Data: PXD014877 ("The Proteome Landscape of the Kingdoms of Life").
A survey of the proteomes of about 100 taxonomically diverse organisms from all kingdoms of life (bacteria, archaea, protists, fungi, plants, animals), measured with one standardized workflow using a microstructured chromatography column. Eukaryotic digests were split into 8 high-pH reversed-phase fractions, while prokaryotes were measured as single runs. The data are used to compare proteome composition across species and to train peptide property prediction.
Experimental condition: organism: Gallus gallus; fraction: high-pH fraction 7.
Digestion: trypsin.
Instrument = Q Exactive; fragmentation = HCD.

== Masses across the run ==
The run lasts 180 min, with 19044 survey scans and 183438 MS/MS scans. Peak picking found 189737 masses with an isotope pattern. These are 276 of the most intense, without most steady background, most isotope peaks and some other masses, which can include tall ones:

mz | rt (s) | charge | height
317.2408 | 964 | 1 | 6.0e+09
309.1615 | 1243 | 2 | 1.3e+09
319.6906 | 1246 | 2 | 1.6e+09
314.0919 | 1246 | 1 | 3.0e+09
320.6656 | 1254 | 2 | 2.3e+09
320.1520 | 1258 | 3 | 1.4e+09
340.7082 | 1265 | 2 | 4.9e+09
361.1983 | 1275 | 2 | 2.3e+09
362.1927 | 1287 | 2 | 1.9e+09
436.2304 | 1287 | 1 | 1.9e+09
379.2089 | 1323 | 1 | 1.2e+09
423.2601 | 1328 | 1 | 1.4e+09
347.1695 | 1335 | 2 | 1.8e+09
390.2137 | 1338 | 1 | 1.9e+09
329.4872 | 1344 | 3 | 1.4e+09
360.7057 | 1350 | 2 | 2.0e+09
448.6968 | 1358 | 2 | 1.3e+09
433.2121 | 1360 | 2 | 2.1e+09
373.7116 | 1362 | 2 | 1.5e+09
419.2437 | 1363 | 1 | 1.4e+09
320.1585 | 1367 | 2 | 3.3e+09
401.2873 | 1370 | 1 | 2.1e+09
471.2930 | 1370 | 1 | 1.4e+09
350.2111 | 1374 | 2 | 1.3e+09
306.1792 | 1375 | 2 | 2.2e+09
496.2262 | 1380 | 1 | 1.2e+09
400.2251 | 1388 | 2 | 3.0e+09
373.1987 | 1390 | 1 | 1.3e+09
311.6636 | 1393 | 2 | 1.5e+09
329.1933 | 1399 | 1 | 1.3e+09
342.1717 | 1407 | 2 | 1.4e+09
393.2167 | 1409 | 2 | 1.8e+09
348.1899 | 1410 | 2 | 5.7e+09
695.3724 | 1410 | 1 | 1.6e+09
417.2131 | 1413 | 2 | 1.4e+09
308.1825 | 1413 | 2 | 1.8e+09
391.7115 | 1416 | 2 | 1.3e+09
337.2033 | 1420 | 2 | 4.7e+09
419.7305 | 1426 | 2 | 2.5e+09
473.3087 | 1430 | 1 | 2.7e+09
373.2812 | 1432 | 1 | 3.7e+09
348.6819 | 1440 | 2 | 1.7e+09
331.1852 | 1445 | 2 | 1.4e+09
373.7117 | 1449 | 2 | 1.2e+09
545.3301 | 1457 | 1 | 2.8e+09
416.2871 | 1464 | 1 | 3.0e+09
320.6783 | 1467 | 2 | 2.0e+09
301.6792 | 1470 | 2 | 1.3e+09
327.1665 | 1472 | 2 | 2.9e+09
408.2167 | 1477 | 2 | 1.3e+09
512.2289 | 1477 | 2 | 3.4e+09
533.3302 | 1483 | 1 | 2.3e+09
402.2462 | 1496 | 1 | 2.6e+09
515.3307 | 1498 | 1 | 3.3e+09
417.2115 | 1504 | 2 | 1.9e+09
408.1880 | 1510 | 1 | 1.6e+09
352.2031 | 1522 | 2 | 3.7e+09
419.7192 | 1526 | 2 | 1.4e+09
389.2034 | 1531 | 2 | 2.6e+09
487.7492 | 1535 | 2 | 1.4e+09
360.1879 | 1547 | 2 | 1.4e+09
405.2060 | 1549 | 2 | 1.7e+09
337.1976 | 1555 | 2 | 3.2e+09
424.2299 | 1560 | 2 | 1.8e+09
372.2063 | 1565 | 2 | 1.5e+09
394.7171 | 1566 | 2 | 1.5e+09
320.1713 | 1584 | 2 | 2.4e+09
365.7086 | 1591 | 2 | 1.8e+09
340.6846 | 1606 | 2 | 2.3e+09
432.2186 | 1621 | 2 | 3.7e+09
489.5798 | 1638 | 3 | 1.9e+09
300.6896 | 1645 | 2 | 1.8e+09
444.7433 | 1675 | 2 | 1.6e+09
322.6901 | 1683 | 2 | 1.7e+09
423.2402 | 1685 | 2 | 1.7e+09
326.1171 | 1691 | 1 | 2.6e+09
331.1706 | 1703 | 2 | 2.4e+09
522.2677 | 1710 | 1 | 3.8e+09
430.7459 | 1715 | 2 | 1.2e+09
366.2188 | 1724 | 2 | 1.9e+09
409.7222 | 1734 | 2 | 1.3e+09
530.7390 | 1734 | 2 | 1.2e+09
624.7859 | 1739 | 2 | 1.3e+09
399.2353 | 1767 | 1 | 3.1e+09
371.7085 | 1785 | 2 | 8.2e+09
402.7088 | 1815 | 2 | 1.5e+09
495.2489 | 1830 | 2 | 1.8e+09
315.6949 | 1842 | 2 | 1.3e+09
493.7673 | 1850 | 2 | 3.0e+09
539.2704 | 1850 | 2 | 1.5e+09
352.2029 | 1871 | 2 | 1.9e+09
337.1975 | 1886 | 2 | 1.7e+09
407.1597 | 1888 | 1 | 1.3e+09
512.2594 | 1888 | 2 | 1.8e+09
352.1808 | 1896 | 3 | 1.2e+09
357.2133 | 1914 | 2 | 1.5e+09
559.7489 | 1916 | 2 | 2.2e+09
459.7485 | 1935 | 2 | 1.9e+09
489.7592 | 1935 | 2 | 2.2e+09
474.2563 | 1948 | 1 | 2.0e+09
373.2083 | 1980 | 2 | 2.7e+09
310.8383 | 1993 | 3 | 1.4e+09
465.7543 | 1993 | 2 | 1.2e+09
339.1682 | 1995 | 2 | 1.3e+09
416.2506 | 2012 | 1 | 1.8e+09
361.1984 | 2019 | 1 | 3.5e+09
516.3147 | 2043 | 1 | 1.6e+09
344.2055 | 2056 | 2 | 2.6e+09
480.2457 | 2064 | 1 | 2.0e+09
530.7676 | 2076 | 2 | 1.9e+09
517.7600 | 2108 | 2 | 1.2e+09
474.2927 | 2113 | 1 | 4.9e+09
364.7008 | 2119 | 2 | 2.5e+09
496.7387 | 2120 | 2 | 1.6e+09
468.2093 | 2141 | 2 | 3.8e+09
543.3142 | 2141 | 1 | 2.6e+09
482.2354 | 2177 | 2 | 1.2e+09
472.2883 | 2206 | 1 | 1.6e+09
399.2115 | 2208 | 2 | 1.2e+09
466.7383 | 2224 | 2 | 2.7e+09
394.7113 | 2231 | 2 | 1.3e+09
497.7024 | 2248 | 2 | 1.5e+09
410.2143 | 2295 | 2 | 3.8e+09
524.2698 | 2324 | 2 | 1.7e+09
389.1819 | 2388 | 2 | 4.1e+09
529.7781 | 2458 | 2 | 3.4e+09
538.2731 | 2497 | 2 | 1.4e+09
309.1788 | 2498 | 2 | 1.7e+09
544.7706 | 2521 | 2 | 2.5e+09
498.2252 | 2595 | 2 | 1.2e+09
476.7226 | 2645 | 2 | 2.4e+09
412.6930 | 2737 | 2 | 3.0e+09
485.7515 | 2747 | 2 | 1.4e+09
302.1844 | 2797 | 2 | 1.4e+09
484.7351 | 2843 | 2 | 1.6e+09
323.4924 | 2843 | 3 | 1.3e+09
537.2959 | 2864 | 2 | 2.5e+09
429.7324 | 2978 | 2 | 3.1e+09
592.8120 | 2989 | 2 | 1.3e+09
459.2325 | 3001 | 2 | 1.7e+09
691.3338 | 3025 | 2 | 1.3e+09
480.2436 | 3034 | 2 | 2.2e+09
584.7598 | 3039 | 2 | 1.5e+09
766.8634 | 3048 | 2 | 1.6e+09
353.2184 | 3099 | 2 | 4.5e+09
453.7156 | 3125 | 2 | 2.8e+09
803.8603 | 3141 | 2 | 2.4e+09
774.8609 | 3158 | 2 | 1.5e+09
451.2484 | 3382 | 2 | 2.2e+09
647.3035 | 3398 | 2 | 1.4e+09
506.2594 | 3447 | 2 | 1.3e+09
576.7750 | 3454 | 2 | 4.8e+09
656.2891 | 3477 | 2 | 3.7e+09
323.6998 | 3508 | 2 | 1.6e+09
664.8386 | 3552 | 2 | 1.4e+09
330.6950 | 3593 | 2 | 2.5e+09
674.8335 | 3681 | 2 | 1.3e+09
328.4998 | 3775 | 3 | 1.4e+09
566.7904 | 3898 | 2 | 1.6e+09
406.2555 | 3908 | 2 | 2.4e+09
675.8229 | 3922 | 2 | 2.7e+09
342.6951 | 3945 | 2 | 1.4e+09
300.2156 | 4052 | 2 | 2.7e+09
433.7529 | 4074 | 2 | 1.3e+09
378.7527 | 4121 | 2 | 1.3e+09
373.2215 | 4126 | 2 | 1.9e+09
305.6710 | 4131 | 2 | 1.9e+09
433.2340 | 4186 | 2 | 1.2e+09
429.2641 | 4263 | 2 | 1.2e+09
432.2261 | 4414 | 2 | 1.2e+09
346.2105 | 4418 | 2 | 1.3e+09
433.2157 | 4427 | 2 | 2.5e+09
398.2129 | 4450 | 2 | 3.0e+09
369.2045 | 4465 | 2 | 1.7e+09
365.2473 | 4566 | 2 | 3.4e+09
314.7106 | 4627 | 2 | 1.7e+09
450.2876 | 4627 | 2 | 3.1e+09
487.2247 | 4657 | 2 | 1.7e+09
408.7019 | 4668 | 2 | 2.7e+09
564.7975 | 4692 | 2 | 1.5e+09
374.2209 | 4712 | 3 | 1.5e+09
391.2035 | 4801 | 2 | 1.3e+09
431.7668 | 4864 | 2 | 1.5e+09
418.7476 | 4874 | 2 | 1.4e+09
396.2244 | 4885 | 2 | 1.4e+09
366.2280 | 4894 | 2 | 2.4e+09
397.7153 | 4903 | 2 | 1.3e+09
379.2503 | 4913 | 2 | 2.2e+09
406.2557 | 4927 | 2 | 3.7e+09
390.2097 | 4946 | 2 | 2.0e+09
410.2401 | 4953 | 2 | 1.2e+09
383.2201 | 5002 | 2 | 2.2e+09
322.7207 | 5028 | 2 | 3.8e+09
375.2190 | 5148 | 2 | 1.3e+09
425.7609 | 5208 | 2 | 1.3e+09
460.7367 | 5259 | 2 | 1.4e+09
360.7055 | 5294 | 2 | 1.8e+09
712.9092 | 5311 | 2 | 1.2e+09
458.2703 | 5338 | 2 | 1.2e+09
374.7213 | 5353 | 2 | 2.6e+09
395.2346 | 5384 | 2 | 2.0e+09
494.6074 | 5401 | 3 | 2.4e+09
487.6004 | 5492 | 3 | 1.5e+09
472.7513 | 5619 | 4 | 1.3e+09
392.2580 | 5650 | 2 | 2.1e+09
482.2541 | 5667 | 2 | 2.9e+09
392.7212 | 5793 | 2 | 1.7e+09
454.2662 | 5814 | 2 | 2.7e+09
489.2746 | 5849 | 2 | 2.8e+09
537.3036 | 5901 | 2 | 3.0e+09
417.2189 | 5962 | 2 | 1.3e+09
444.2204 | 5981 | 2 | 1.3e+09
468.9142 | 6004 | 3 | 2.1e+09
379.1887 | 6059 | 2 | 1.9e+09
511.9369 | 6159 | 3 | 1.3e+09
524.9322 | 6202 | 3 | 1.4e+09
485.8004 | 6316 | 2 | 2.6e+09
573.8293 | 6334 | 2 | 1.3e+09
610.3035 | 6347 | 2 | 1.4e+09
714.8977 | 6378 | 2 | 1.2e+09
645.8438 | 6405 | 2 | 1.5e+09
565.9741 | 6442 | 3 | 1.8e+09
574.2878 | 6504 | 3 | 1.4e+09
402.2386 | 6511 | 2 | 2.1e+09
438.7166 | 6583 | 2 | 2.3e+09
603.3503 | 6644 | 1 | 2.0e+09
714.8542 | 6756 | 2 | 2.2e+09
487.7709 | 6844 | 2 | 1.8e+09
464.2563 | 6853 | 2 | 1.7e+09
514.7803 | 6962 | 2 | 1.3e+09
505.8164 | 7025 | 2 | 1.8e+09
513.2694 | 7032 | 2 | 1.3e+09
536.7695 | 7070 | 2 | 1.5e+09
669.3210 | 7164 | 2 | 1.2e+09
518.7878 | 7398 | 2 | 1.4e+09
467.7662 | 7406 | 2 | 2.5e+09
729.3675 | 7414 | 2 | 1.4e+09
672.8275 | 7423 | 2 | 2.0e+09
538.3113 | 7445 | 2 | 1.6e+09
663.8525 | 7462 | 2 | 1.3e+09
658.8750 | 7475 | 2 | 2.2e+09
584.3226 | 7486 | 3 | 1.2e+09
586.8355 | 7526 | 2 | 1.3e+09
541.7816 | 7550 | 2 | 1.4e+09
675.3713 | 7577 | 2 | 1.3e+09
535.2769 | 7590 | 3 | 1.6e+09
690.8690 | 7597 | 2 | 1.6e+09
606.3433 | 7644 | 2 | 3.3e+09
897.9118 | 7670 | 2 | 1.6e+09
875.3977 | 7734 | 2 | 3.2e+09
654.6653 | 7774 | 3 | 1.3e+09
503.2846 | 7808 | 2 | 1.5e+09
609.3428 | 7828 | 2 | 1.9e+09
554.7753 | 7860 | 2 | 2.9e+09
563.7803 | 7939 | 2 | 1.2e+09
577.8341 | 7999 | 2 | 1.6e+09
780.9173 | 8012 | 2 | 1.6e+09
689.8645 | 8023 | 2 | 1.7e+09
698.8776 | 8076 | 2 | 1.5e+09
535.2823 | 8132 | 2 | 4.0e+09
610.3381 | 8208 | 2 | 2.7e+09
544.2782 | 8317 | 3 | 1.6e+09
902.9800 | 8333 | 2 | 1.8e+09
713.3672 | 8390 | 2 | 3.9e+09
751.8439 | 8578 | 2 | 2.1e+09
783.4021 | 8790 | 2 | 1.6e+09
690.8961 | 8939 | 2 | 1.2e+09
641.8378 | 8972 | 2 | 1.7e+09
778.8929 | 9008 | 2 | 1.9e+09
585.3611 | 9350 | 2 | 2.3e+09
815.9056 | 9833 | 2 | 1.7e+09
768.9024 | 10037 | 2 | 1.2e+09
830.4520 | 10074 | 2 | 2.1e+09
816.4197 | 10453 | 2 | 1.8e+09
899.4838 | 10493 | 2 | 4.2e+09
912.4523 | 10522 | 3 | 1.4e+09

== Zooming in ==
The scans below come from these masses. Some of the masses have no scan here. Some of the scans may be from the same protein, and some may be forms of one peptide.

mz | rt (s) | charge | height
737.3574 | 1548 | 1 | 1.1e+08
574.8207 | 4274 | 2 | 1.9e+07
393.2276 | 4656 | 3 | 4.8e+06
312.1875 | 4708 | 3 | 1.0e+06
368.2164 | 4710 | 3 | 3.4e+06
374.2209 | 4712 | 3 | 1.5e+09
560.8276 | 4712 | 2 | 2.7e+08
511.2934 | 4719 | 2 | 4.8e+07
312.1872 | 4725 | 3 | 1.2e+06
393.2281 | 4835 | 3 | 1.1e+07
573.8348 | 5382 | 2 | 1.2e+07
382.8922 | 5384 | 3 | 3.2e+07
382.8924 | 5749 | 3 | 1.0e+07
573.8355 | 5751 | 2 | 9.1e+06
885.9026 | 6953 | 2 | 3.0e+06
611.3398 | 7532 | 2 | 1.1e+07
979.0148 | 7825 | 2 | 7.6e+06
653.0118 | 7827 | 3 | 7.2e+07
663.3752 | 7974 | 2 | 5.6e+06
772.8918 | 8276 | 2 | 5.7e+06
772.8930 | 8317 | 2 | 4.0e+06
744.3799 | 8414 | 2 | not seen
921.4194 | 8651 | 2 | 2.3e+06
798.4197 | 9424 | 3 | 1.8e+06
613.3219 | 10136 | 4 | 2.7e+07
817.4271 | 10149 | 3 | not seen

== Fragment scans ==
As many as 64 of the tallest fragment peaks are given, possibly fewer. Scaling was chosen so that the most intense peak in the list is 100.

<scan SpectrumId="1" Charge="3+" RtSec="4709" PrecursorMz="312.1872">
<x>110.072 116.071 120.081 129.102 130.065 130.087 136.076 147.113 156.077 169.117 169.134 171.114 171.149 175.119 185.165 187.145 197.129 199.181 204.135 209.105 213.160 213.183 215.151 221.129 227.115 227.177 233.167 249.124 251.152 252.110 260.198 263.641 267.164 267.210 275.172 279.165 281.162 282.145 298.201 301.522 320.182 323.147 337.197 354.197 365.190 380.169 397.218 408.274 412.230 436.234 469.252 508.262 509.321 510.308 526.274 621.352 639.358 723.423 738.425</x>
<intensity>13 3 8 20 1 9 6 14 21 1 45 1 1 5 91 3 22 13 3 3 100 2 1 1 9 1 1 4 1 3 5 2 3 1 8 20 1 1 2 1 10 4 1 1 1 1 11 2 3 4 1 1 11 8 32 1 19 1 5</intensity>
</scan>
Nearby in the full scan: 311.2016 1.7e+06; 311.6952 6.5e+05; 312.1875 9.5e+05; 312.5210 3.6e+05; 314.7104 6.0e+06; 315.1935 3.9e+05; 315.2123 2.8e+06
Assigned peaks: 110.072 -> immonium H, 129.102 -> y_1-H2O, 130.087 -> y_1-NH3, 147.113 -> y_1, 169.134 -> a_2, 197.129 -> b_2, 204.135 -> y_2, 252.110 -> int(GGH), 263.641 -> y_6^2, 275.172 -> y_3, 279.165 -> y_9^3, 320.182 -> y_7^2, 323.147 -> int(GGHA), 412.230 -> y_4, 469.252 -> y_5, 526.274 -> y_6, 639.358 -> y_7, 738.425 -> y_8
Proposed peptide: VPVIGGHAGK, 99%

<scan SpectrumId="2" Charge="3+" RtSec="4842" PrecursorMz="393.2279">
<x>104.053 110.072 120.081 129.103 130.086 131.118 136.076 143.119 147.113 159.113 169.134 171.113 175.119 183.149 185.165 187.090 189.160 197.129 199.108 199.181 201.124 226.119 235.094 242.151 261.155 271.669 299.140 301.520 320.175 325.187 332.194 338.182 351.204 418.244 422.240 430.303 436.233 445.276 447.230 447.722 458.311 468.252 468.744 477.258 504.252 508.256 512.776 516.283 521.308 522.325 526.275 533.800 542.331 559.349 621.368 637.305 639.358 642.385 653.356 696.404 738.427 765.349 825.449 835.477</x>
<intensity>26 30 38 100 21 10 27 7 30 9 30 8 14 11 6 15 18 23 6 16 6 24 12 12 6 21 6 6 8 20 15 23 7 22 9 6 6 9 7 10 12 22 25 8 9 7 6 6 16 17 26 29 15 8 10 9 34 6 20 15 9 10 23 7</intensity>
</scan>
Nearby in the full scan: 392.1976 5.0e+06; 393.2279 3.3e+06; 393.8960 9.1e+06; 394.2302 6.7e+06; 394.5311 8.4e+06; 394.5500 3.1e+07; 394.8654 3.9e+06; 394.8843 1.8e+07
Assigned peaks: 110.072 -> immonium H, 129.103 -> a_1, 130.086 -> y_1-NH3, 147.113 -> y_1, 226.119 -> b_2-H2O, 325.187 -> b_3-H2O, 418.244 -> y_9^2, 422.240 -> b_4-H2O, 516.283 -> b_11^2, 521.308 -> b_5-H2O, 526.275 -> y_6, 639.358 -> y_7, 738.427 -> y_8, 835.477 -> y_9
Proposed peptide: (+57.02)-VSVPVIGGHAGK, 35% or anything else, 65%

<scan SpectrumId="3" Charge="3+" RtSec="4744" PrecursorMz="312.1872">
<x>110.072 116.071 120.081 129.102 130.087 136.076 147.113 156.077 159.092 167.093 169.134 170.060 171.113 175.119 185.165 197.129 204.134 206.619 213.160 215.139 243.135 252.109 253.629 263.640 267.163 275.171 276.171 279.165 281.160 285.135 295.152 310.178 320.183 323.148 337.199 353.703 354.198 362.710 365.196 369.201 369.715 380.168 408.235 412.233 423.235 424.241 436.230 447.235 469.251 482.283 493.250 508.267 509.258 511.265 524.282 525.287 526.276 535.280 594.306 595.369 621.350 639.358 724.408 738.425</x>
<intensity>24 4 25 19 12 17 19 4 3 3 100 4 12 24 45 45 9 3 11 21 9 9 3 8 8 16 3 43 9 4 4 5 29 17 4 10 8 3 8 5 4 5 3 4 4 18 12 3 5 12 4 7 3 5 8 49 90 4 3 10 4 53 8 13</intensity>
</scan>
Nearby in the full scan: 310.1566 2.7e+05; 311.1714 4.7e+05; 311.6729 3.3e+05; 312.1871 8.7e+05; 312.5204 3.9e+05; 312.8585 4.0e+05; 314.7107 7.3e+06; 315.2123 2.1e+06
Same precursor as scan 1. Shared peaks include scan 1's y_4, y_5, y_6, y_6^2, y_7, y_7^2, y_8 and y_9^3.
Assigned peaks: 110.072 -> immonium H, 129.102 -> y_1-H2O, 130.087 -> y_1-NH3, 147.113 -> y_1, 169.134 -> a_2, 171.113 -> int(IG), 185.165 -> int(VI-CO), 197.129 -> b_2, 204.134 -> y_2, 206.619 -> y_4^2, 213.160 -> int(VI), 252.109 -> int(GGH), 263.640 -> y_6^2, 275.171 -> y_3, 279.165 -> y_9^3, 320.183 -> y_7^2, 323.148 -> int(GGHA), 365.196 -> int(IGGH), 369.715 -> y_8^2, 412.233 -> y_4, 469.251 -> y_5, 526.276 -> y_6, 639.358 -> y_7, 738.425 -> y_8
Proposed peptide: VPVIGGHAGK, 99%

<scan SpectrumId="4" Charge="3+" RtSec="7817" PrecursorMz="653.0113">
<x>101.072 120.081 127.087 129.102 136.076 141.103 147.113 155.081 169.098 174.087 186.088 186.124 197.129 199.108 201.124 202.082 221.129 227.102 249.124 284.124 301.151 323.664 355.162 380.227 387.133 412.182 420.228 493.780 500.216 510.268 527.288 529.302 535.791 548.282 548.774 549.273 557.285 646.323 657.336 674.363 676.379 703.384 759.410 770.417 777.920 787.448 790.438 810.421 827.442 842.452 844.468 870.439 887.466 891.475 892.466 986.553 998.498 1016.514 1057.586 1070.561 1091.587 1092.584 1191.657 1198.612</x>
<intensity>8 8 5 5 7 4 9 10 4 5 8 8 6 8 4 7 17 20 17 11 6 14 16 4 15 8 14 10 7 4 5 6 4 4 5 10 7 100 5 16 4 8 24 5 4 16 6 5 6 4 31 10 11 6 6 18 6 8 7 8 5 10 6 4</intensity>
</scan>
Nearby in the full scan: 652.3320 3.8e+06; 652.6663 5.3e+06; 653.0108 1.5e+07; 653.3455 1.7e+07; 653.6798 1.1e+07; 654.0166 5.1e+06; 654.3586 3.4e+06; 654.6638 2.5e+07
Assigned peaks: 101.072 -> immonium Q, 120.081 -> immonium F, 127.087 -> int(GP-CO), 129.102 -> y_1-H2O, 147.113 -> y_1, 155.081 -> int(GP), 186.088 -> b_2, 199.108 -> int(PE-CO), 227.102 -> int(PE), 284.124 -> int(GPE), 323.664 -> y_5^2, 355.162 -> int(PEQ), 387.133 -> int(PEC(+57.02)), 412.182 -> int(GPEQ), 420.228 -> y_3, 500.216 -> int(LPEC(+57.02)), 510.268 -> b_5-NH3, 527.288 -> b_5, 535.791 -> b_10^2, 548.282 -> y_9-H2O^2, 548.774 -> y_9-NH3^2, 549.273 -> y_4, 557.285 -> y_9^2, 646.323 -> y_5, 657.336 -> b_6-NH3, 674.363 -> b_6, 759.410 -> y_6, 770.417 -> b_7-NH3, 787.448 -> b_7, 827.442 -> b_8-NH3, 844.468 -> b_8, 870.439 -> y_7-NH3, 887.466 -> y_7, 998.498 -> y_8-H2O, 1016.514 -> y_8, 1070.561 -> b_10, 1198.612 -> b_11
Proposed peptide: ANVK(+57.02)GFLGPEQLPEC(+57.02)LK, 70% or anything else, 30%

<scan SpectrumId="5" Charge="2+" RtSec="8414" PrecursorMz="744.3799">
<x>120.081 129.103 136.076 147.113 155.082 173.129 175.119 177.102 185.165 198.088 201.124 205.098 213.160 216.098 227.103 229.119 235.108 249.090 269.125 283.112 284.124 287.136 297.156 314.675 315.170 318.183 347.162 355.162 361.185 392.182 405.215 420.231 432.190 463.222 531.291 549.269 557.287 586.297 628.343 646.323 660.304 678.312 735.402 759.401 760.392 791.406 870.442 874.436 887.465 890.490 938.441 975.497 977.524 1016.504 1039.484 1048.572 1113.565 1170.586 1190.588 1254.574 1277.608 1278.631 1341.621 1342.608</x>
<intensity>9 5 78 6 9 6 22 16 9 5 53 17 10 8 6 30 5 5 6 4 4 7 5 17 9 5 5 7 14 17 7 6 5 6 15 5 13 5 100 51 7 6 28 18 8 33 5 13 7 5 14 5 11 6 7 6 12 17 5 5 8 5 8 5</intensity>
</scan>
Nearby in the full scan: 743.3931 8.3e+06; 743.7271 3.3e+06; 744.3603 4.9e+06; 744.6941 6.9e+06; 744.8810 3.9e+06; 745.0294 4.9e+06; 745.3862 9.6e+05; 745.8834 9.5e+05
Assigned peaks: 120.081 -> immonium F, 129.103 -> y_1-H2O, 147.113 -> y_1, 177.102 -> a_2, 205.098 -> b_2, 284.124 -> int(GPE), 318.183 -> b_3, 355.162 -> int(PEQ), 420.231 -> y_3, 549.269 -> y_4, 557.287 -> y_9^2, 646.323 -> y_5, 759.401 -> y_6, 870.442 -> y_7-NH3, 887.465 -> y_7, 1016.504 -> y_8, 1113.565 -> y_9, 1170.586 -> y_10
Proposed peptide: GFLGPEQLPEC(+57.02)LK, 99%
Apparently also in the isolation window: DLYANTVLSGGTTM(+15.99)YPGIADR [z=3] - 175.119 -> y_1, 229.119 -> b_2, 361.185 -> y_3, 392.182 -> b_3, 463.222 -> b_4, 531.291 -> y_5, 628.343 -> y_6, 678.312 -> b_6, 791.406 -> y_7, 938.441 -> y_8, 1039.484 -> y_9, 1254.574 -> y_12, 1341.621 -> y_13

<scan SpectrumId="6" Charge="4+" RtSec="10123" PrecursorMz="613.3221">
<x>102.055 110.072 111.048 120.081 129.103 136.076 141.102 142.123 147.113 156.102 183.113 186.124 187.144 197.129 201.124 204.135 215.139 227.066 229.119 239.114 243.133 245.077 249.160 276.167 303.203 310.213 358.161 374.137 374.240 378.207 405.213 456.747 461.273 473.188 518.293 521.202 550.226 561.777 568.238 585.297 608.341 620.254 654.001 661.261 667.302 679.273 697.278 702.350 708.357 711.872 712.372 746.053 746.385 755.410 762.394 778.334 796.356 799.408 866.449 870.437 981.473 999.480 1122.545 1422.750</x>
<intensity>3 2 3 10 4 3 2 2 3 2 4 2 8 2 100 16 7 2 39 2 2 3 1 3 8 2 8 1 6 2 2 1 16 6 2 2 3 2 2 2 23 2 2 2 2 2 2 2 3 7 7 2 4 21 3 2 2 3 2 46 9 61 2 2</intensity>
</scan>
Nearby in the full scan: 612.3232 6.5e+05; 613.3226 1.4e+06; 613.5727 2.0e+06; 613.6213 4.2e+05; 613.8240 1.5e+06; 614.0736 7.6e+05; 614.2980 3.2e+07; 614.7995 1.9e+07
Assigned peaks: 102.055 -> immonium E, 110.072 -> immonium H, 136.076 -> immonium Y, 187.144 -> a_2, 197.129 -> b_2-H2O, 215.139 -> b_2, 276.167 -> y_2, 310.213 -> b_3-H2O, 405.213 -> y_3, 456.747 -> y_7^2, 518.293 -> y_4, 585.297 -> y_10^2, 654.001 -> y_18^3, 708.357 -> y_19^3, 711.872 -> y_13^2, 712.372 -> y_5, 746.053 -> y_20^3, 746.385 -> y_20^3 13C, 762.394 -> y_14^2, 799.408 -> y_6, 866.449 -> y_16^2, 1422.750 -> y_13
Proposed peptide: LTLYDIAHTPGVAADLSH(+57.02)IETR, 40% or anything else, 60%

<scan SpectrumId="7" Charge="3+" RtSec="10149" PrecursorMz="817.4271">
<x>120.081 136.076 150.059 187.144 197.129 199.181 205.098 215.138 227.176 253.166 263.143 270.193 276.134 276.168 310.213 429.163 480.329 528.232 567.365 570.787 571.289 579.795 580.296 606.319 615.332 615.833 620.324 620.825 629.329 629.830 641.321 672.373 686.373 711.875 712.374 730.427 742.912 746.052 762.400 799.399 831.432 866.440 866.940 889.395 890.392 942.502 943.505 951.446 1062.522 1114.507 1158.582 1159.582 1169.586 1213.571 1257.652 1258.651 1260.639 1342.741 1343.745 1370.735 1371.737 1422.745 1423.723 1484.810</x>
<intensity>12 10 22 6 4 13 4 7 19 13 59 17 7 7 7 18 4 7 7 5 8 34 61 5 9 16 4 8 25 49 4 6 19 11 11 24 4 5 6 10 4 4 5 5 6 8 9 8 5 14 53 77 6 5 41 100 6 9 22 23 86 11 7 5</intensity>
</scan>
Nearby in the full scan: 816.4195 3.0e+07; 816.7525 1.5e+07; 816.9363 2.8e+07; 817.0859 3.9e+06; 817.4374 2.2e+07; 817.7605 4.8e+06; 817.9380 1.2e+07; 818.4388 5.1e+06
Assigned peaks: 136.076 -> immonium Y, 187.144 -> a_2, 197.129 -> b_2-H2O, 215.138 -> b_2, 276.168 -> y_2, 310.213 -> b_3-H2O, 606.319 -> b_5, 711.875 -> y_13^2, 712.374 -> y_5, 746.052 -> y_20^3, 762.400 -> y_14^2, 799.399 -> y_6, 866.440 -> y_16^2, 866.940 -> y_16^2 13C, 1169.586 -> y_10, 1422.745 -> y_13
Proposed peptide: LTLYDIAHTPGVAADLSH(+57.02)IETR, 30% or LTLYDIAHTPGVAADLSHIE(+57.02)TR, 5% or anything else, 65%
Same sequence; the site is what is uncertain.

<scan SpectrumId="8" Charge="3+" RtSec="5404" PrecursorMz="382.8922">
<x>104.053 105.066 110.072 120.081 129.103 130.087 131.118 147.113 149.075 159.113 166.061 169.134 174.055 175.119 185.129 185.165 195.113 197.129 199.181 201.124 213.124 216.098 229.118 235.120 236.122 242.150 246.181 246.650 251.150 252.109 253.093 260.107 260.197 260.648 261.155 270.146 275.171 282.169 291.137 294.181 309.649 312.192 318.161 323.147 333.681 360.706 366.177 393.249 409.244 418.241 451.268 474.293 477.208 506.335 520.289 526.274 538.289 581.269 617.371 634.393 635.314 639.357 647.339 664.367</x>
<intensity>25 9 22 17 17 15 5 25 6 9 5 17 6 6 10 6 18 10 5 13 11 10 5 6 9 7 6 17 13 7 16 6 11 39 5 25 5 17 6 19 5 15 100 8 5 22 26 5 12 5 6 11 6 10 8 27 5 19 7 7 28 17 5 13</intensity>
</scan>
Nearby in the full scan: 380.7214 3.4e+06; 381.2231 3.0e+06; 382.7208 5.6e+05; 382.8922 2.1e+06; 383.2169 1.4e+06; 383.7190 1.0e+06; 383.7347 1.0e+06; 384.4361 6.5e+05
Relative to scan 1, this peptide measures about 212.12 Da heavier. Shared peaks include scan 1's y_1, y_3, y_6 and y_7. Shifted by that mass: that scan's b_2 to 409.244 (b_4 here).
Assigned peaks: 110.072 -> immonium H, 129.103 -> y_1-H2O, 130.087 -> y_1-NH3, 147.113 -> y_1, 185.129 -> a_2, 195.113 -> b_2-H2O, 213.124 -> b_2, 252.109 -> int(GGH), 275.171 -> y_3, 294.181 -> b_3-H2O, 312.192 -> b_3, 323.147 -> int(GGHA), 409.244 -> b_4, 418.241 -> y_9^2, 526.274 -> y_6, 639.357 -> y_7
Proposed peptide: (+26.02)-VSVPVIGGHAGK, 85% or anything else, 15%

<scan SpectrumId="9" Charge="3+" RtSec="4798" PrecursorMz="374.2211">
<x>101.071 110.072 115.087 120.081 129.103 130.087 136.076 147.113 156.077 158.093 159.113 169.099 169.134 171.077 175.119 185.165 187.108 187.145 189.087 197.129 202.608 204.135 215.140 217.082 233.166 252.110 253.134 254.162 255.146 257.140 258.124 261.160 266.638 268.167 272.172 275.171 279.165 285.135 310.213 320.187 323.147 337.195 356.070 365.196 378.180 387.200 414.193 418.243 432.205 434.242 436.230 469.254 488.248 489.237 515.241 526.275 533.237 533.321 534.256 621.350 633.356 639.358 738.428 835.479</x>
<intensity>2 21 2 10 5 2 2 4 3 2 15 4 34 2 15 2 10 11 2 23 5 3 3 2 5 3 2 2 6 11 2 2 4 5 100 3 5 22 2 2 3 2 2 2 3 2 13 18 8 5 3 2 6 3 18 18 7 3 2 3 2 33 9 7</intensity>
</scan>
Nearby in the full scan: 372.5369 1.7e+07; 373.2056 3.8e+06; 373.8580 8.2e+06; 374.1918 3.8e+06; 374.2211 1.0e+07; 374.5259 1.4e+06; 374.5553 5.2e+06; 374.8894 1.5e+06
Against scan 8, this peptide measures about 26.01 Da lighter. Shared peaks include that scan's y_1, y_3, y_6, y_7 and y_9^2. Shifted by that mass: that scan's b_2 to 187.108.
Assigned peaks: 110.072 -> immonium H, 129.103 -> y_1-H2O, 130.087 -> y_1-NH3, 147.113 -> y_1, 159.113 -> a_2, 169.099 -> b_2-H2O, 187.108 -> b_2, 204.135 -> y_2, 252.110 -> int(GGH), 268.167 -> b_3-H2O, 275.171 -> y_3, 279.165 -> y_9^3, 310.213 -> int(PVI), 320.187 -> y_7^2, 323.147 -> int(GGHA), 365.196 -> int(IGGH), 418.243 -> y_9^2, 469.254 -> y_5, 526.275 -> y_6, 639.358 -> y_7, 738.428 -> y_8, 835.479 -> y_9
Proposed peptide: VSVPVIGGHAGK, 99%

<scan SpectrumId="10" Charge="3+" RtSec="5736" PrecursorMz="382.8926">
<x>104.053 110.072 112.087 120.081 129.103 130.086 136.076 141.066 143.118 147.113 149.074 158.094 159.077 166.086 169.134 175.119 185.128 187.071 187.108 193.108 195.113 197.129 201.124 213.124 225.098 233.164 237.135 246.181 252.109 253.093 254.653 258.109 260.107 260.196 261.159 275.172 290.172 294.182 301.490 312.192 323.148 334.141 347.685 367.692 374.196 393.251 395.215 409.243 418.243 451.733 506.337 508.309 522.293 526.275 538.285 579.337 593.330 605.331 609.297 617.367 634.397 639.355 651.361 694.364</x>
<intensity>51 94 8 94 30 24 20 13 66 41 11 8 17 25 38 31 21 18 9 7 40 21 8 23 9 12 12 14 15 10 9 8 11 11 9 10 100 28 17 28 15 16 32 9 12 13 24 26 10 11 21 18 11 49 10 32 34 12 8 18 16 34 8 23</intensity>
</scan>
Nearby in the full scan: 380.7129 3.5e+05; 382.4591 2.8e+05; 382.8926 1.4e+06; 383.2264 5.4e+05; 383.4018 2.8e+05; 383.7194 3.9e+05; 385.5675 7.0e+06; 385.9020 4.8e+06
The same precursor as scan 8, but 6 min later. The peaks in common include that scan's b_2, b_3, b_4, y_1, y_3, y_6, y_7 and y_9^2.
Assigned peaks: 110.072 -> immonium H, 129.103 -> y_1-H2O, 130.086 -> y_1-NH3, 147.113 -> y_1, 185.128 -> a_2, 187.108 -> y_2-NH3, 195.113 -> b_2-H2O, 213.124 -> b_2, 252.109 -> int(GGH), 275.172 -> y_3, 294.182 -> b_3-H2O, 312.192 -> b_3, 323.148 -> int(GGHA), 409.243 -> b_4, 418.243 -> y_9^2, 508.309 -> b_5, 526.275 -> y_6, 639.355 -> y_7
Proposed peptide: (+26.02)-VSVPVIGGHAGK, 85% or anything else, 15%

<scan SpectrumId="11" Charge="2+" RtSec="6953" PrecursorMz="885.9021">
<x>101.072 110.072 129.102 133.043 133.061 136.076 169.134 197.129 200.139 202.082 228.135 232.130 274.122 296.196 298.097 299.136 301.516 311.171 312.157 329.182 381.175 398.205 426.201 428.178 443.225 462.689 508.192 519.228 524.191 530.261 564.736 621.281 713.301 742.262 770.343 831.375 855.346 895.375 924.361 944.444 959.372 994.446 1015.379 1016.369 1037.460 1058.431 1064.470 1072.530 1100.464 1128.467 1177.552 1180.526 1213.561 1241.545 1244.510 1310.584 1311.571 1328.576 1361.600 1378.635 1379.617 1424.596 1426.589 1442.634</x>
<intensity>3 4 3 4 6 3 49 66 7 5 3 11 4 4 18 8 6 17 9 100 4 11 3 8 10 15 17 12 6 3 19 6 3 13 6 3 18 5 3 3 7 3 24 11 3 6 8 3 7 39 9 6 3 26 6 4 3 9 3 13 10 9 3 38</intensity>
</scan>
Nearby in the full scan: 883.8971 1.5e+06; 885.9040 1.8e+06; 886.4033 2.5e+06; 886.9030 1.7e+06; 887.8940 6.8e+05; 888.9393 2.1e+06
Assigned peaks: 110.072 -> immonium H, 133.043 -> immonium C(cam), 133.061 -> y_1, 169.134 -> int(PV-CO), 197.129 -> int(PV), 202.082 -> int(SN), 232.130 -> y_2, 274.122 -> int(IC(+57.02)), 298.097 -> b_2, 299.136 -> int(SNP), 311.171 -> y_3-H2O, 312.157 -> y_3-NH3, 329.182 -> y_3, 398.205 -> int(SNPV), 426.201 -> y_4-NH3, 428.178 -> b_7^2, 443.225 -> y_4, 508.192 -> b_8^2, 524.191 -> b_4, 530.261 -> y_5, 564.736 -> b_9^2, 621.281 -> b_10^2, 713.301 -> b_12-NH3^2, 742.262 -> b_6, 770.343 -> b_13^2, 855.346 -> b_7, 1015.379 -> b_8, 1064.470 -> b_9-CH4SO, 1100.464 -> a_9, 1128.467 -> b_9, 1177.552 -> b_10-CH4SO, 1213.561 -> a_10, 1241.545 -> b_10, 1310.584 -> b_11-H2O, 1328.576 -> b_11, 1378.635 -> b_12-CH4SO, 1424.596 -> b_12-H2O, 1442.634 -> b_12
Proposed peptide: HC(+57.02)PEAM(+15.99)IC(+57.02)IISNPVN, 99%

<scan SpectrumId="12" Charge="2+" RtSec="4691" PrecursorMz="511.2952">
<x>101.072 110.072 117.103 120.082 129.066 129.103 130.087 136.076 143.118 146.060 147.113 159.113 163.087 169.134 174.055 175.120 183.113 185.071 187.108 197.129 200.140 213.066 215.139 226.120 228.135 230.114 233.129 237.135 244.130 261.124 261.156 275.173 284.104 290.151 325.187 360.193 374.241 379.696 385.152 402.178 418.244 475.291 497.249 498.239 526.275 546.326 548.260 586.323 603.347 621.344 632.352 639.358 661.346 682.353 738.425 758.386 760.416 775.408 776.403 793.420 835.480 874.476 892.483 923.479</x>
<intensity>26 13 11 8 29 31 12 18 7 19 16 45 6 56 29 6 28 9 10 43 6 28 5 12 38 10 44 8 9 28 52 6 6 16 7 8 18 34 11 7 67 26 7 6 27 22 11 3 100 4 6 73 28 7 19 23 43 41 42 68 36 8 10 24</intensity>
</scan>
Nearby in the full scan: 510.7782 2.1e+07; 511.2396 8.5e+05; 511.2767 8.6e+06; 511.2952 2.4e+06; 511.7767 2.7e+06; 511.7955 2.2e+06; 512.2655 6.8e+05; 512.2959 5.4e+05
Against scan 1, the neutral mass is about 87.04 Da heavier. The peaks in common include scan 1's y_1, y_3, y_6, y_7 and y_8.
Assigned peaks: 110.072 -> immonium H, 129.103 -> y_1-H2O, 130.087 -> y_1-NH3, 147.113 -> y_1, 159.113 -> a_2, 187.108 -> b_2, 228.135 -> int(IGG), 275.173 -> y_3, 418.244 -> y_9^2, 526.275 -> y_6, 639.358 -> y_7, 738.425 -> y_8, 835.480 -> y_9
Proposed peptide: SVPVIGGHAGK, 99%

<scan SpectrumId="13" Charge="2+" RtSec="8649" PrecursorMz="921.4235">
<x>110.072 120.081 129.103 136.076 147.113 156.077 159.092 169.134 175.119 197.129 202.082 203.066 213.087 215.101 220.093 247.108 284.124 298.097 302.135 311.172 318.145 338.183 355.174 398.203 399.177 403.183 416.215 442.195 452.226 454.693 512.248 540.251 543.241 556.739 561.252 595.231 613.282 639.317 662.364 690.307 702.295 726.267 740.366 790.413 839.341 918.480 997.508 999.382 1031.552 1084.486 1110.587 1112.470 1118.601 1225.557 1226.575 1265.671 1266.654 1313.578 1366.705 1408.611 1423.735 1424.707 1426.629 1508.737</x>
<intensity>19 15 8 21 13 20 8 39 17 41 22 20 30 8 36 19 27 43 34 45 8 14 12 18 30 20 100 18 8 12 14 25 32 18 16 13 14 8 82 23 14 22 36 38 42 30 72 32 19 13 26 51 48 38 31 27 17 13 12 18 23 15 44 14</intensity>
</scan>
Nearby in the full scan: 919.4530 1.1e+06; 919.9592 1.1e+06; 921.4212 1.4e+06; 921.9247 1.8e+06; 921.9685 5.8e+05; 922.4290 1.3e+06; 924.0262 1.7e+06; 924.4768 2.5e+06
Assigned peaks: 110.072 -> immonium H, 202.082 -> y_2-H2O, 203.066 -> y_2-NH3, 220.093 -> y_2, 298.097 -> b_2, 302.135 -> y_3-NH3, 311.172 -> int(NPV), 398.203 -> y_4-H2O, 416.215 -> y_4, 512.248 -> y_5-H2O, 556.739 -> b_9^2, 595.231 -> b_5, 613.282 -> b_10^2, 702.295 -> int(PEAMIC(+57.02)), 726.267 -> b_6, 999.382 -> b_8, 1112.470 -> b_9, 1225.557 -> b_10, 1408.611 -> b_12-H2O, 1426.629 -> b_12
Proposed peptide: HC(+57.02)PEAMIC(+57.02)IISNPVNS, 99%

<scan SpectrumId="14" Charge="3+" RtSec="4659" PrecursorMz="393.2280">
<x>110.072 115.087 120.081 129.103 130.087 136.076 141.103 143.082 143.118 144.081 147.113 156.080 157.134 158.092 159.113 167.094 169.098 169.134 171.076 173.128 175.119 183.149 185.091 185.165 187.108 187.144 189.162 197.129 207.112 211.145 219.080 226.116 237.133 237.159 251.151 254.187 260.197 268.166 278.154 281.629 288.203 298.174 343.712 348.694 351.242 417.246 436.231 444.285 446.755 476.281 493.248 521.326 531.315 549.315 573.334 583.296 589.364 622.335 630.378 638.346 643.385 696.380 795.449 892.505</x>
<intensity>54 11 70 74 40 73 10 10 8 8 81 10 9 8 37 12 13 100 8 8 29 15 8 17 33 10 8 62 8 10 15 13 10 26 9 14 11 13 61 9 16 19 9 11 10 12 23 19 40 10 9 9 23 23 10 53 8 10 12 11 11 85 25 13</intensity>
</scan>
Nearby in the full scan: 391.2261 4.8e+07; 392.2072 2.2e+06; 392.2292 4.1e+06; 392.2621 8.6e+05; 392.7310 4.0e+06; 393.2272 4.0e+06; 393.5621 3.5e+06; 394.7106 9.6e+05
Relative to scan 9, this peptide measures about 57.02 Da heavier. Recurring here: scan 9's b_2 and y_1. Shifted by that mass, divided by the ion's charge: that scan's y_6 to 583.296, y_7 to 696.380, y_7^2 to 348.694, y_8 to 795.449, y_9 to 892.505.
Assigned peaks: 110.072 -> immonium H, 129.103 -> y_1-H2O, 130.087 -> y_1-NH3, 147.113 -> y_1, 159.113 -> a_2, 169.098 -> b_2-H2O, 187.108 -> b_2, 268.166 -> b_3-H2O, 298.174 -> y_9^3, 348.694 -> y_7^2, 446.755 -> y_9^2, 583.296 -> y_6, 696.380 -> y_7, 795.449 -> y_8, 892.505 -> y_9
Proposed peptide: VSVPVIGGH(+57.02)AGK, 70% or anything else, 30%

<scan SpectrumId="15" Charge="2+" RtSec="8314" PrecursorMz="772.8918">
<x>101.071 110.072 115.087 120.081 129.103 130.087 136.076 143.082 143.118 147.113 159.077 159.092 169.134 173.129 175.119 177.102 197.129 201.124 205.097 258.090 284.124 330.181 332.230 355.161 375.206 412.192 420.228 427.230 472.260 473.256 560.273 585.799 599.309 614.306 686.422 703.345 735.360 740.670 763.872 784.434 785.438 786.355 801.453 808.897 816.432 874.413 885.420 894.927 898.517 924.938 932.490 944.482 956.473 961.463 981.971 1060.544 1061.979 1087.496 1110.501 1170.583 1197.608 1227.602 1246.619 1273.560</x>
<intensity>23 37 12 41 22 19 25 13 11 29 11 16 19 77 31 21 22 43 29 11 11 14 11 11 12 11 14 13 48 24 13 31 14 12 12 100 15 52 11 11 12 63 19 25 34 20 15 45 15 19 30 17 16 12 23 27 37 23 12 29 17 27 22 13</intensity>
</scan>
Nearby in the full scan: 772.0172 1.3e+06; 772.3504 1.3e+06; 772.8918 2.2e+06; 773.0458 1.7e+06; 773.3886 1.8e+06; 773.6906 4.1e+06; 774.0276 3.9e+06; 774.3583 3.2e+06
Relative to scan 5, this peptide measures about 57.02 Da heavier. The peaks in common include that scan's b_2, y_1 and y_3. Shifted by that mass: that scan's b_3 to 375.206 (b_4 here), y_5 to 703.345, y_6 to 816.432, y_7 to 944.482, y_9 to 1170.583.
Assigned peaks: 101.071 -> immonium Q, 120.081 -> immonium F, 129.103 -> y_1-H2O, 130.087 -> y_1-NH3, 147.113 -> y_1, 177.102 -> a_2, 205.097 -> b_2, 284.124 -> int(GPE), 355.161 -> int(PEQ), 375.206 -> b_4, 420.228 -> y_3, 472.260 -> b_5, 585.799 -> y_9^2, 614.306 -> y_10^2, 703.345 -> y_5, 816.432 -> y_6, 944.482 -> y_7, 1170.583 -> y_9, 1227.602 -> y_10
Proposed peptide: GFLGPEQLPE(+57.02)C(+57.02)LK, 75% or anything else, 25%

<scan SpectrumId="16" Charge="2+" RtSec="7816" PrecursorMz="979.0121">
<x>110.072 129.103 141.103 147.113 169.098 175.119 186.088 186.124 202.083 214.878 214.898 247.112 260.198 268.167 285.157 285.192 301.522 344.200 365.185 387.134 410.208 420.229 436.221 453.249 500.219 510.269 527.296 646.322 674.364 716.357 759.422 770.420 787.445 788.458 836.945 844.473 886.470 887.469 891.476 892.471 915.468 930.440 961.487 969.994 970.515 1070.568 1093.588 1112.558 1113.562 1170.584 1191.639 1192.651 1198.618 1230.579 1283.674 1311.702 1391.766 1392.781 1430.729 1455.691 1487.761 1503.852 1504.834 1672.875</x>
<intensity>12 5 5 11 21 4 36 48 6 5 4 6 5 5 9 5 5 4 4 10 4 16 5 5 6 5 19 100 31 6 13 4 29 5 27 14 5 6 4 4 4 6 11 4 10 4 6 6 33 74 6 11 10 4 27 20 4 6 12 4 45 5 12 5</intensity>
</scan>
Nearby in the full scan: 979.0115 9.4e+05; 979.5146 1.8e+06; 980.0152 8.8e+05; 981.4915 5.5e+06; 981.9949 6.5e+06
Relative to scan 5, this peptide measures about 469.26 Da heavier. The peaks in common include scan 5's y_1, y_3, y_5, y_7, y_9 and y_10. Shifted by that mass: that scan's b_2 to 674.364 (b_6 here), b_3 to 787.445 (b_7 here).
Assigned peaks: 129.103 -> y_1-H2O, 147.113 -> y_1, 186.088 -> b_2, 260.198 -> y_2, 268.167 -> int(LGP), 285.157 -> b_3, 285.192 -> int(VK(+57.02)), 387.134 -> int(PEC(+57.02)), 420.229 -> y_3, 453.249 -> b_4-NH3, 500.219 -> int(LPEC(+57.02)), 510.269 -> b_5-NH3, 527.296 -> b_5, 646.322 -> y_5, 674.364 -> b_6, 770.420 -> b_7-NH3, 787.445 -> b_7, 836.945 -> y_14^2, 844.473 -> b_8, 886.470 -> y_15^2, 887.469 -> y_7, 970.515 -> p-NH3^2, 1070.568 -> b_10, 1113.562 -> y_9, 1170.584 -> y_10, 1198.618 -> b_11, 1283.674 -> y_11, 1311.702 -> b_12, 1430.729 -> y_12, 1487.761 -> y_13, 1672.875 -> y_14
Proposed peptide: ANVK(+57.02)GFLGPEQLPEC(+57.02)LK, 90%

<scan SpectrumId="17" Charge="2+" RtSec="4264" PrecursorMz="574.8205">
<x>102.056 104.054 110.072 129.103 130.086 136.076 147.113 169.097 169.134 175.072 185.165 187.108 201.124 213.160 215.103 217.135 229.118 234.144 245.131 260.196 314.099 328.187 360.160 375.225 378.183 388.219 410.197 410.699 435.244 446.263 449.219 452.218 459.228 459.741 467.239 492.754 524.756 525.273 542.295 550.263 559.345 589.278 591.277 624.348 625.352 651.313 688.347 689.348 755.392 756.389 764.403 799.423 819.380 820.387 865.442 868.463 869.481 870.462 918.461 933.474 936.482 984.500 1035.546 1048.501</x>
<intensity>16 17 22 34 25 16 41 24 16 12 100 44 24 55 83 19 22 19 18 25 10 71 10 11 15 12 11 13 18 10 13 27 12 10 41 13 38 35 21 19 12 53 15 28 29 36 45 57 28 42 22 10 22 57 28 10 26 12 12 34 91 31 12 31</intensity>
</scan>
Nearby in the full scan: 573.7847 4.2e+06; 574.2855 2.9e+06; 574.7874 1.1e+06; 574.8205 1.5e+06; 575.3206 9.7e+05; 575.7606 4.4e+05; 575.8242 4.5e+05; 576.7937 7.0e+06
Assigned peaks: 129.103 -> y_1-H2O, 130.086 -> y_1-NH3, 147.113 -> y_1, 185.165 -> a_2, 201.124 -> y_2-NH3, 213.160 -> b_2, 378.183 -> y_3, 449.219 -> y_4, 459.741 -> y_9-H2O^2, 550.263 -> y_5, 651.313 -> y_6, 764.403 -> y_7, 865.442 -> y_8, 918.461 -> y_9-H2O, 936.482 -> y_9, 984.500 -> b_10-H2O, 1035.546 -> y_10
Proposed peptide: IVATLTTAC(+57.02)AK, 99%

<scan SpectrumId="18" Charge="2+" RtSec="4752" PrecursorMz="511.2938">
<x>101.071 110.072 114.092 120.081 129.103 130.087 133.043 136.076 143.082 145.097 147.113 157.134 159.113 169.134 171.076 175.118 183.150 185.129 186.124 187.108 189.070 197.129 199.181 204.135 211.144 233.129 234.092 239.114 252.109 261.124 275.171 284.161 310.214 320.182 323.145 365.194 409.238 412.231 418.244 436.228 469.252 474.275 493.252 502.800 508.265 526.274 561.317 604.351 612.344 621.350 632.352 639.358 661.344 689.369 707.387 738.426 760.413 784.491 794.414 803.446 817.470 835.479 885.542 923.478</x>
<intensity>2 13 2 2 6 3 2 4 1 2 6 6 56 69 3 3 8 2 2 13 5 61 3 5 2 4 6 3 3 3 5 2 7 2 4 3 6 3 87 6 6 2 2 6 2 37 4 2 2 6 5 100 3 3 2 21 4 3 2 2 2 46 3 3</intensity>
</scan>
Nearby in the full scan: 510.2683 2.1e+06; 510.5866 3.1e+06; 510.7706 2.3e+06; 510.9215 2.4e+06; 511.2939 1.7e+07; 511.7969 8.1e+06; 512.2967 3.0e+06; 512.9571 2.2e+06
Same precursor as scan 12. Recurring here: scan 12's b_2, y_1, y_3, y_6, y_7, y_8, y_9 and y_9^2.
Assigned peaks: 110.072 -> immonium H, 129.103 -> y_1-H2O, 130.087 -> y_1-NH3, 147.113 -> y_1, 159.113 -> a_2, 169.134 -> int(VP-CO), 186.124 -> y_2-H2O, 187.108 -> b_2, 197.129 -> int(VP), 204.135 -> y_2, 252.109 -> int(GGH), 275.171 -> y_3, 284.161 -> b_3, 310.214 -> int(PVI), 320.182 -> y_7^2, 323.145 -> int(GGHA), 365.194 -> int(IGGH), 412.231 -> y_4, 418.244 -> y_9^2, 469.252 -> y_5, 526.274 -> y_6, 561.317 -> int(PVIGGH), 639.358 -> y_7, 738.426 -> y_8, 835.479 -> y_9
Proposed peptide: SVPVIGGHAGK, 99%

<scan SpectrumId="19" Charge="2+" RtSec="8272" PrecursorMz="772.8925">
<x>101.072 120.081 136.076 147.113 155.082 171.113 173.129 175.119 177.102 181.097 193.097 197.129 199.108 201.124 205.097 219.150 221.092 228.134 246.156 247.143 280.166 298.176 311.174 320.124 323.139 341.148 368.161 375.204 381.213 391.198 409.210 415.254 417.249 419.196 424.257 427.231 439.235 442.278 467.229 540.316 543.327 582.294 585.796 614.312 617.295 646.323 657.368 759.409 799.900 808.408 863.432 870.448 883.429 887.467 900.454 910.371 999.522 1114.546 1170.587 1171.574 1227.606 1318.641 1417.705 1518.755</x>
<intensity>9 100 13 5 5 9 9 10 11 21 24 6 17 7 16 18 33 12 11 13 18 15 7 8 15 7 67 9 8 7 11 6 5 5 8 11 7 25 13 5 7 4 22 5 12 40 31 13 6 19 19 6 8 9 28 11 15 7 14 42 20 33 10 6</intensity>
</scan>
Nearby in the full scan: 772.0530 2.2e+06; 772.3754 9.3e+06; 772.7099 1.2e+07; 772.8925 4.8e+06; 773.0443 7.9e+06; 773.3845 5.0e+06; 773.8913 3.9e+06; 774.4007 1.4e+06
Relative to scan 5, this peptide measures about 57.03 Da heavier. Shared peaks include that scan's b_2, y_1, y_5, y_6 and y_7. Shifted by that mass, divided by the ion's charge: scan 5's b_3 to 375.204 (b_4 here), y_9 to 1170.587, y_9^2 to 585.796, y_10 to 1227.606.
Assigned peaks: 101.072 -> immonium Q, 120.081 -> immonium F, 147.113 -> y_1, 177.102 -> a_2, 205.097 -> b_2, 341.148 -> int(GPE(+57.02)), 375.204 -> b_4, 585.796 -> y_9^2, 614.312 -> y_10^2, 646.323 -> y_5, 759.409 -> y_6, 870.448 -> y_7-NH3, 887.467 -> y_7, 1170.587 -> y_9, 1227.606 -> y_10
Proposed peptide: GFLGPE(+57.02)QLPEC(+57.02)LK, 75% or anything else, 25%

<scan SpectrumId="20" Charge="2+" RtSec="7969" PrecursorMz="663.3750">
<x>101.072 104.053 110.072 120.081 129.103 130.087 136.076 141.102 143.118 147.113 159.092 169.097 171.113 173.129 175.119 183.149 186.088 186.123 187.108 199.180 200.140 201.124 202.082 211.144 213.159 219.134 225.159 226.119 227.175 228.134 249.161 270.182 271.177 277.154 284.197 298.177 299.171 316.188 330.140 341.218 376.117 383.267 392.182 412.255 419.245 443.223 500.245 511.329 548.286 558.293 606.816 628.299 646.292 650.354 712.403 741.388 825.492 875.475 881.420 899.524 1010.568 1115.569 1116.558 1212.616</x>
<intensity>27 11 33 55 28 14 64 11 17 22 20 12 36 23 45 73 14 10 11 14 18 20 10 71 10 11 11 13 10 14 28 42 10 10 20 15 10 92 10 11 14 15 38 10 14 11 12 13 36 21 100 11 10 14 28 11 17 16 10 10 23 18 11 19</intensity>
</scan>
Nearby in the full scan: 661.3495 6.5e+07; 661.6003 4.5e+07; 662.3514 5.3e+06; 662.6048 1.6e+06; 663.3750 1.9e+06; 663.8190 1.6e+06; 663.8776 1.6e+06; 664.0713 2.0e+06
Assigned peaks: 101.072 -> immonium Q, 143.118 -> a_2, 171.113 -> b_2, 201.124 -> y_2-H2O, 202.082 -> int(SGG), 219.134 -> y_2, 228.134 -> int(GGI), 270.182 -> b_3, 284.197 -> int(AVL), 298.177 -> y_3-H2O, 299.171 -> int(IGQ), 316.188 -> y_3, 341.218 -> int(AVLG), 383.267 -> b_4, 511.329 -> b_6, 712.403 -> b_9, 825.492 -> b_10, 1010.568 -> b_12
Proposed peptide: VAVLGASGGIGQPLS, 99%

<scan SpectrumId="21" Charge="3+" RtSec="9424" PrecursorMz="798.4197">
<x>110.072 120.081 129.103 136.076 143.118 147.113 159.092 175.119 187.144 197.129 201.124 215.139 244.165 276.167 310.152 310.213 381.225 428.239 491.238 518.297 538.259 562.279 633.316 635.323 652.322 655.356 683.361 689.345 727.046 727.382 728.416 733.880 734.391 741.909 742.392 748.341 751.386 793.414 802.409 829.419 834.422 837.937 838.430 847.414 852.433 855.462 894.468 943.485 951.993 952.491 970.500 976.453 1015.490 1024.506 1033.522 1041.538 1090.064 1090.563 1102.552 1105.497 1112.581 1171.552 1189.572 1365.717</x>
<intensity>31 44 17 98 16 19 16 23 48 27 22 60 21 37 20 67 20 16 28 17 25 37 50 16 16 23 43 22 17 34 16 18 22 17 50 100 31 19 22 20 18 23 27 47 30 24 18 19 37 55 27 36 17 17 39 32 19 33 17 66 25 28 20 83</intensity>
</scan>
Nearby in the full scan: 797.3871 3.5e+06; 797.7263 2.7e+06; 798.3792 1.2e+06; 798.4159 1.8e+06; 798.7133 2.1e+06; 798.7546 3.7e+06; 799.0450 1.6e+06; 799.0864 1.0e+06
Assigned peaks: 110.072 -> immonium H, 136.076 -> immonium Y, 175.119 -> y_1, 187.144 -> a_2, 197.129 -> b_2-H2O, 201.124 -> int(LS), 215.139 -> b_2, 276.167 -> y_2, 310.152 -> int(AHT), 310.213 -> b_3-H2O, 428.239 -> y_7^2, 518.297 -> y_4, 655.356 -> y_5, 683.361 -> y_13^2, 727.046 -> y_20^3, 727.382 -> y_20^3 13C, 733.880 -> y_14^2, 742.392 -> y_6, 793.414 -> y_15-H2O^2, 802.409 -> y_15^2, 829.419 -> y_16-NH3^2, 837.937 -> y_16^2, 838.430 -> y_7-NH3, 855.462 -> y_7, 894.468 -> y_17^2, 943.485 -> y_18-NH3^2, 951.993 -> y_18^2, 952.491 -> y_8-H2O, 970.500 -> y_8, 1024.506 -> y_9-NH3, 1033.522 -> y_19^2, 1041.538 -> y_9, 1090.064 -> y_20^2, 1090.563 -> y_20^2 13C, 1112.581 -> y_10, 1365.717 -> y_13
Proposed peptide: LTLYDIAHTPGVAADLSHIETR, 99%

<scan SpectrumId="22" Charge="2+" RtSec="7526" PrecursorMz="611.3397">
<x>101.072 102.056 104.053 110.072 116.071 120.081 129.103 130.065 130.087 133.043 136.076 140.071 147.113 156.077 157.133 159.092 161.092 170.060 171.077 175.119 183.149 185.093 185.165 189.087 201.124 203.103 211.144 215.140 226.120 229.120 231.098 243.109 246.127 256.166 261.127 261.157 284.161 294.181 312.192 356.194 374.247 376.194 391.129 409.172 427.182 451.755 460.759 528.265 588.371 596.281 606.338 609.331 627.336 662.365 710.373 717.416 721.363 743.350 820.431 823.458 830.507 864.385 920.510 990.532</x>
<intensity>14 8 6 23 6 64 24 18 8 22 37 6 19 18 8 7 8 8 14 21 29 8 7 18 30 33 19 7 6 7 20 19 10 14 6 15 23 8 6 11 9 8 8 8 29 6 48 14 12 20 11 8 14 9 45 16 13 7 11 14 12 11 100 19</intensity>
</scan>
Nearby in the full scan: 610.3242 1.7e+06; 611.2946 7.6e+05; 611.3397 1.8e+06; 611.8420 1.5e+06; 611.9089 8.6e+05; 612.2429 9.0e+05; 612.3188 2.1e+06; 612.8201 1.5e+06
Assigned peaks: 102.056 -> immonium E, 120.081 -> immonium F, 129.103 -> y_1-H2O, 130.087 -> y_1-NH3, 147.113 -> y_1, 161.092 -> a_2, 171.077 -> b_2-H2O, 189.087 -> b_2, 284.161 -> b_3-H2O, 294.181 -> y_2, 312.192 -> int(TIP), 451.755 -> y_8-H2O^2, 460.759 -> y_8^2, 528.265 -> int(PITSE), 609.331 -> y_5, 627.336 -> int(PITSEV), 710.373 -> y_6, 823.458 -> y_7, 920.510 -> y_8
Proposed peptide: STIPITSEVFK, 99%

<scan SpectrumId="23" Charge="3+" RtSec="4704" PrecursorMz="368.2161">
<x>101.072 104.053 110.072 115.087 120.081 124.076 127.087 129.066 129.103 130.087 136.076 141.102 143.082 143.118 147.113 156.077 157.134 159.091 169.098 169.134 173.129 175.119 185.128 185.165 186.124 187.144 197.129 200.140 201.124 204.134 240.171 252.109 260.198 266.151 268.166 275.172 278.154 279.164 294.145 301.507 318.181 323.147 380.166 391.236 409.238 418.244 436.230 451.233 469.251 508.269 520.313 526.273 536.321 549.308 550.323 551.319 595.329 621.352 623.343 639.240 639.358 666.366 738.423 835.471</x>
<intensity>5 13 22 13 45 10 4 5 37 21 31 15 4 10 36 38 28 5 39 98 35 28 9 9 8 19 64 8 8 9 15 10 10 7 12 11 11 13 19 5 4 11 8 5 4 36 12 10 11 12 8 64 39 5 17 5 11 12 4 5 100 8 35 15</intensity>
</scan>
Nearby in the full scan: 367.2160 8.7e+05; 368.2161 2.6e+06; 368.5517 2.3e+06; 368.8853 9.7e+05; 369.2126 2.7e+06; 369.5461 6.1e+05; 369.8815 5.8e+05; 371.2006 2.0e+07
Compared with scan 9, this peptide measures about 18.02 Da lighter. Shared peaks include scan 9's y_3, y_5, y_6, y_7, y_8, y_9, y_9^2 and y_9^3. Moved by the same mass: scan 9's b_2 to 169.098.
Assigned peaks: 110.072 -> immonium H, 129.103 -> y_1-H2O, 130.087 -> y_1-NH3, 141.102 -> a_2, 147.113 -> y_1, 169.098 -> b_2, 186.124 -> y_2-H2O, 204.134 -> y_2, 240.171 -> a_3, 252.109 -> int(GGH), 266.151 -> int(S(-18.01)VP), 268.166 -> b_3, 275.172 -> y_3, 279.164 -> y_9^3, 323.147 -> int(GGHA), 418.244 -> y_9^2, 469.251 -> y_5, 526.273 -> y_6, 639.358 -> y_7, 738.423 -> y_8, 835.471 -> y_9
Proposed peptide: VS(-18.01)VPVIGGHAGK, 85% or anything else, 15%

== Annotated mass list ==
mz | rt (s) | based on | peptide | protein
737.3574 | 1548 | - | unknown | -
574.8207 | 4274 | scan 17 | IVATLTTAC(+57.02)AK | MDH2
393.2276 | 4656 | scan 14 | VSVPVIGGH(+57.02)AGK (uncertain) | MDH2, if the peptide is right
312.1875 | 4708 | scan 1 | VPVIGGHAGK | MDH2
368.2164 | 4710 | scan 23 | VS(-18.01)VPVIGGHAGK | MDH2
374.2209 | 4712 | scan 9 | VSVPVIGGHAGK | MDH2
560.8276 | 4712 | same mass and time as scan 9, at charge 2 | VSVPVIGGHAGK | MDH2
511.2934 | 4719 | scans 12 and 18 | SVPVIGGHAGK | MDH2
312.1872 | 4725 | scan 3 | VPVIGGHAGK | MDH2
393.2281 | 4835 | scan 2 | (+57.02)-VSVPVIGGHAGK (only a guess) | MDH2, if the peptide is right
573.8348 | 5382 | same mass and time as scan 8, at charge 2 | (+26.02)-VSVPVIGGHAGK | MDH2
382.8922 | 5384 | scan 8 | (+26.02)-VSVPVIGGHAGK | MDH2
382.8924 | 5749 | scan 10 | (+26.02)-VSVPVIGGHAGK | MDH2
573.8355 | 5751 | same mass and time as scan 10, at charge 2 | (+26.02)-VSVPVIGGHAGK | MDH2
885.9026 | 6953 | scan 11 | HC(+57.02)PEAM(+15.99)IC(+57.02)IISNPVN | MDH2
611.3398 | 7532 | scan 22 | STIPITSEVFK | MDH2
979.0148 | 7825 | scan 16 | ANVK(+57.02)GFLGPEQLPEC(+57.02)LK | MDH2
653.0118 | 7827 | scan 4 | ANVK(+57.02)GFLGPEQLPEC(+57.02)LK (uncertain) | MDH2, if the peptide is right
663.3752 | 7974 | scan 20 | VAVLGASGGIGQPLS | MDH2
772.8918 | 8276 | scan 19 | GFLGPE(+57.02)QLPEC(+57.02)LK (uncertain) | MDH2, if the peptide is right
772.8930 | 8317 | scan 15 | GFLGPEQLPE(+57.02)C(+57.02)LK (uncertain) | MDH2, if the peptide is right
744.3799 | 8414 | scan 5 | GFLGPEQLPEC(+57.02)LK | MDH2
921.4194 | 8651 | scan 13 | HC(+57.02)PEAMIC(+57.02)IISNPVNS | MDH2
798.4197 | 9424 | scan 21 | LTLYDIAHTPGVAADLSHIETR | MDH2
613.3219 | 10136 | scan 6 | LTLYDIAHTPGVAADLSH(+57.02)IETR (only a guess) | MDH2, if the peptide is right
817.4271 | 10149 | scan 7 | LTLYDIAHTPGVAADLSH(+57.02)IETR (only a guess) | MDH2, if the peptide is right

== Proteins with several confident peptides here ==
- Scans 1, 3, 5, 8, 9, 10, 11, 12, 13, 16, 17, 18, 20, 21, 22 and 23: 11 peptides of Malate dehydrogenase (MDH2, E1BVT3). These scans cover residues 26-40, 52-90, 119-155 and 191-202 of its 337 residues. Scans 2, 4, 6, 7, 14, 15 and 19 may belong here too.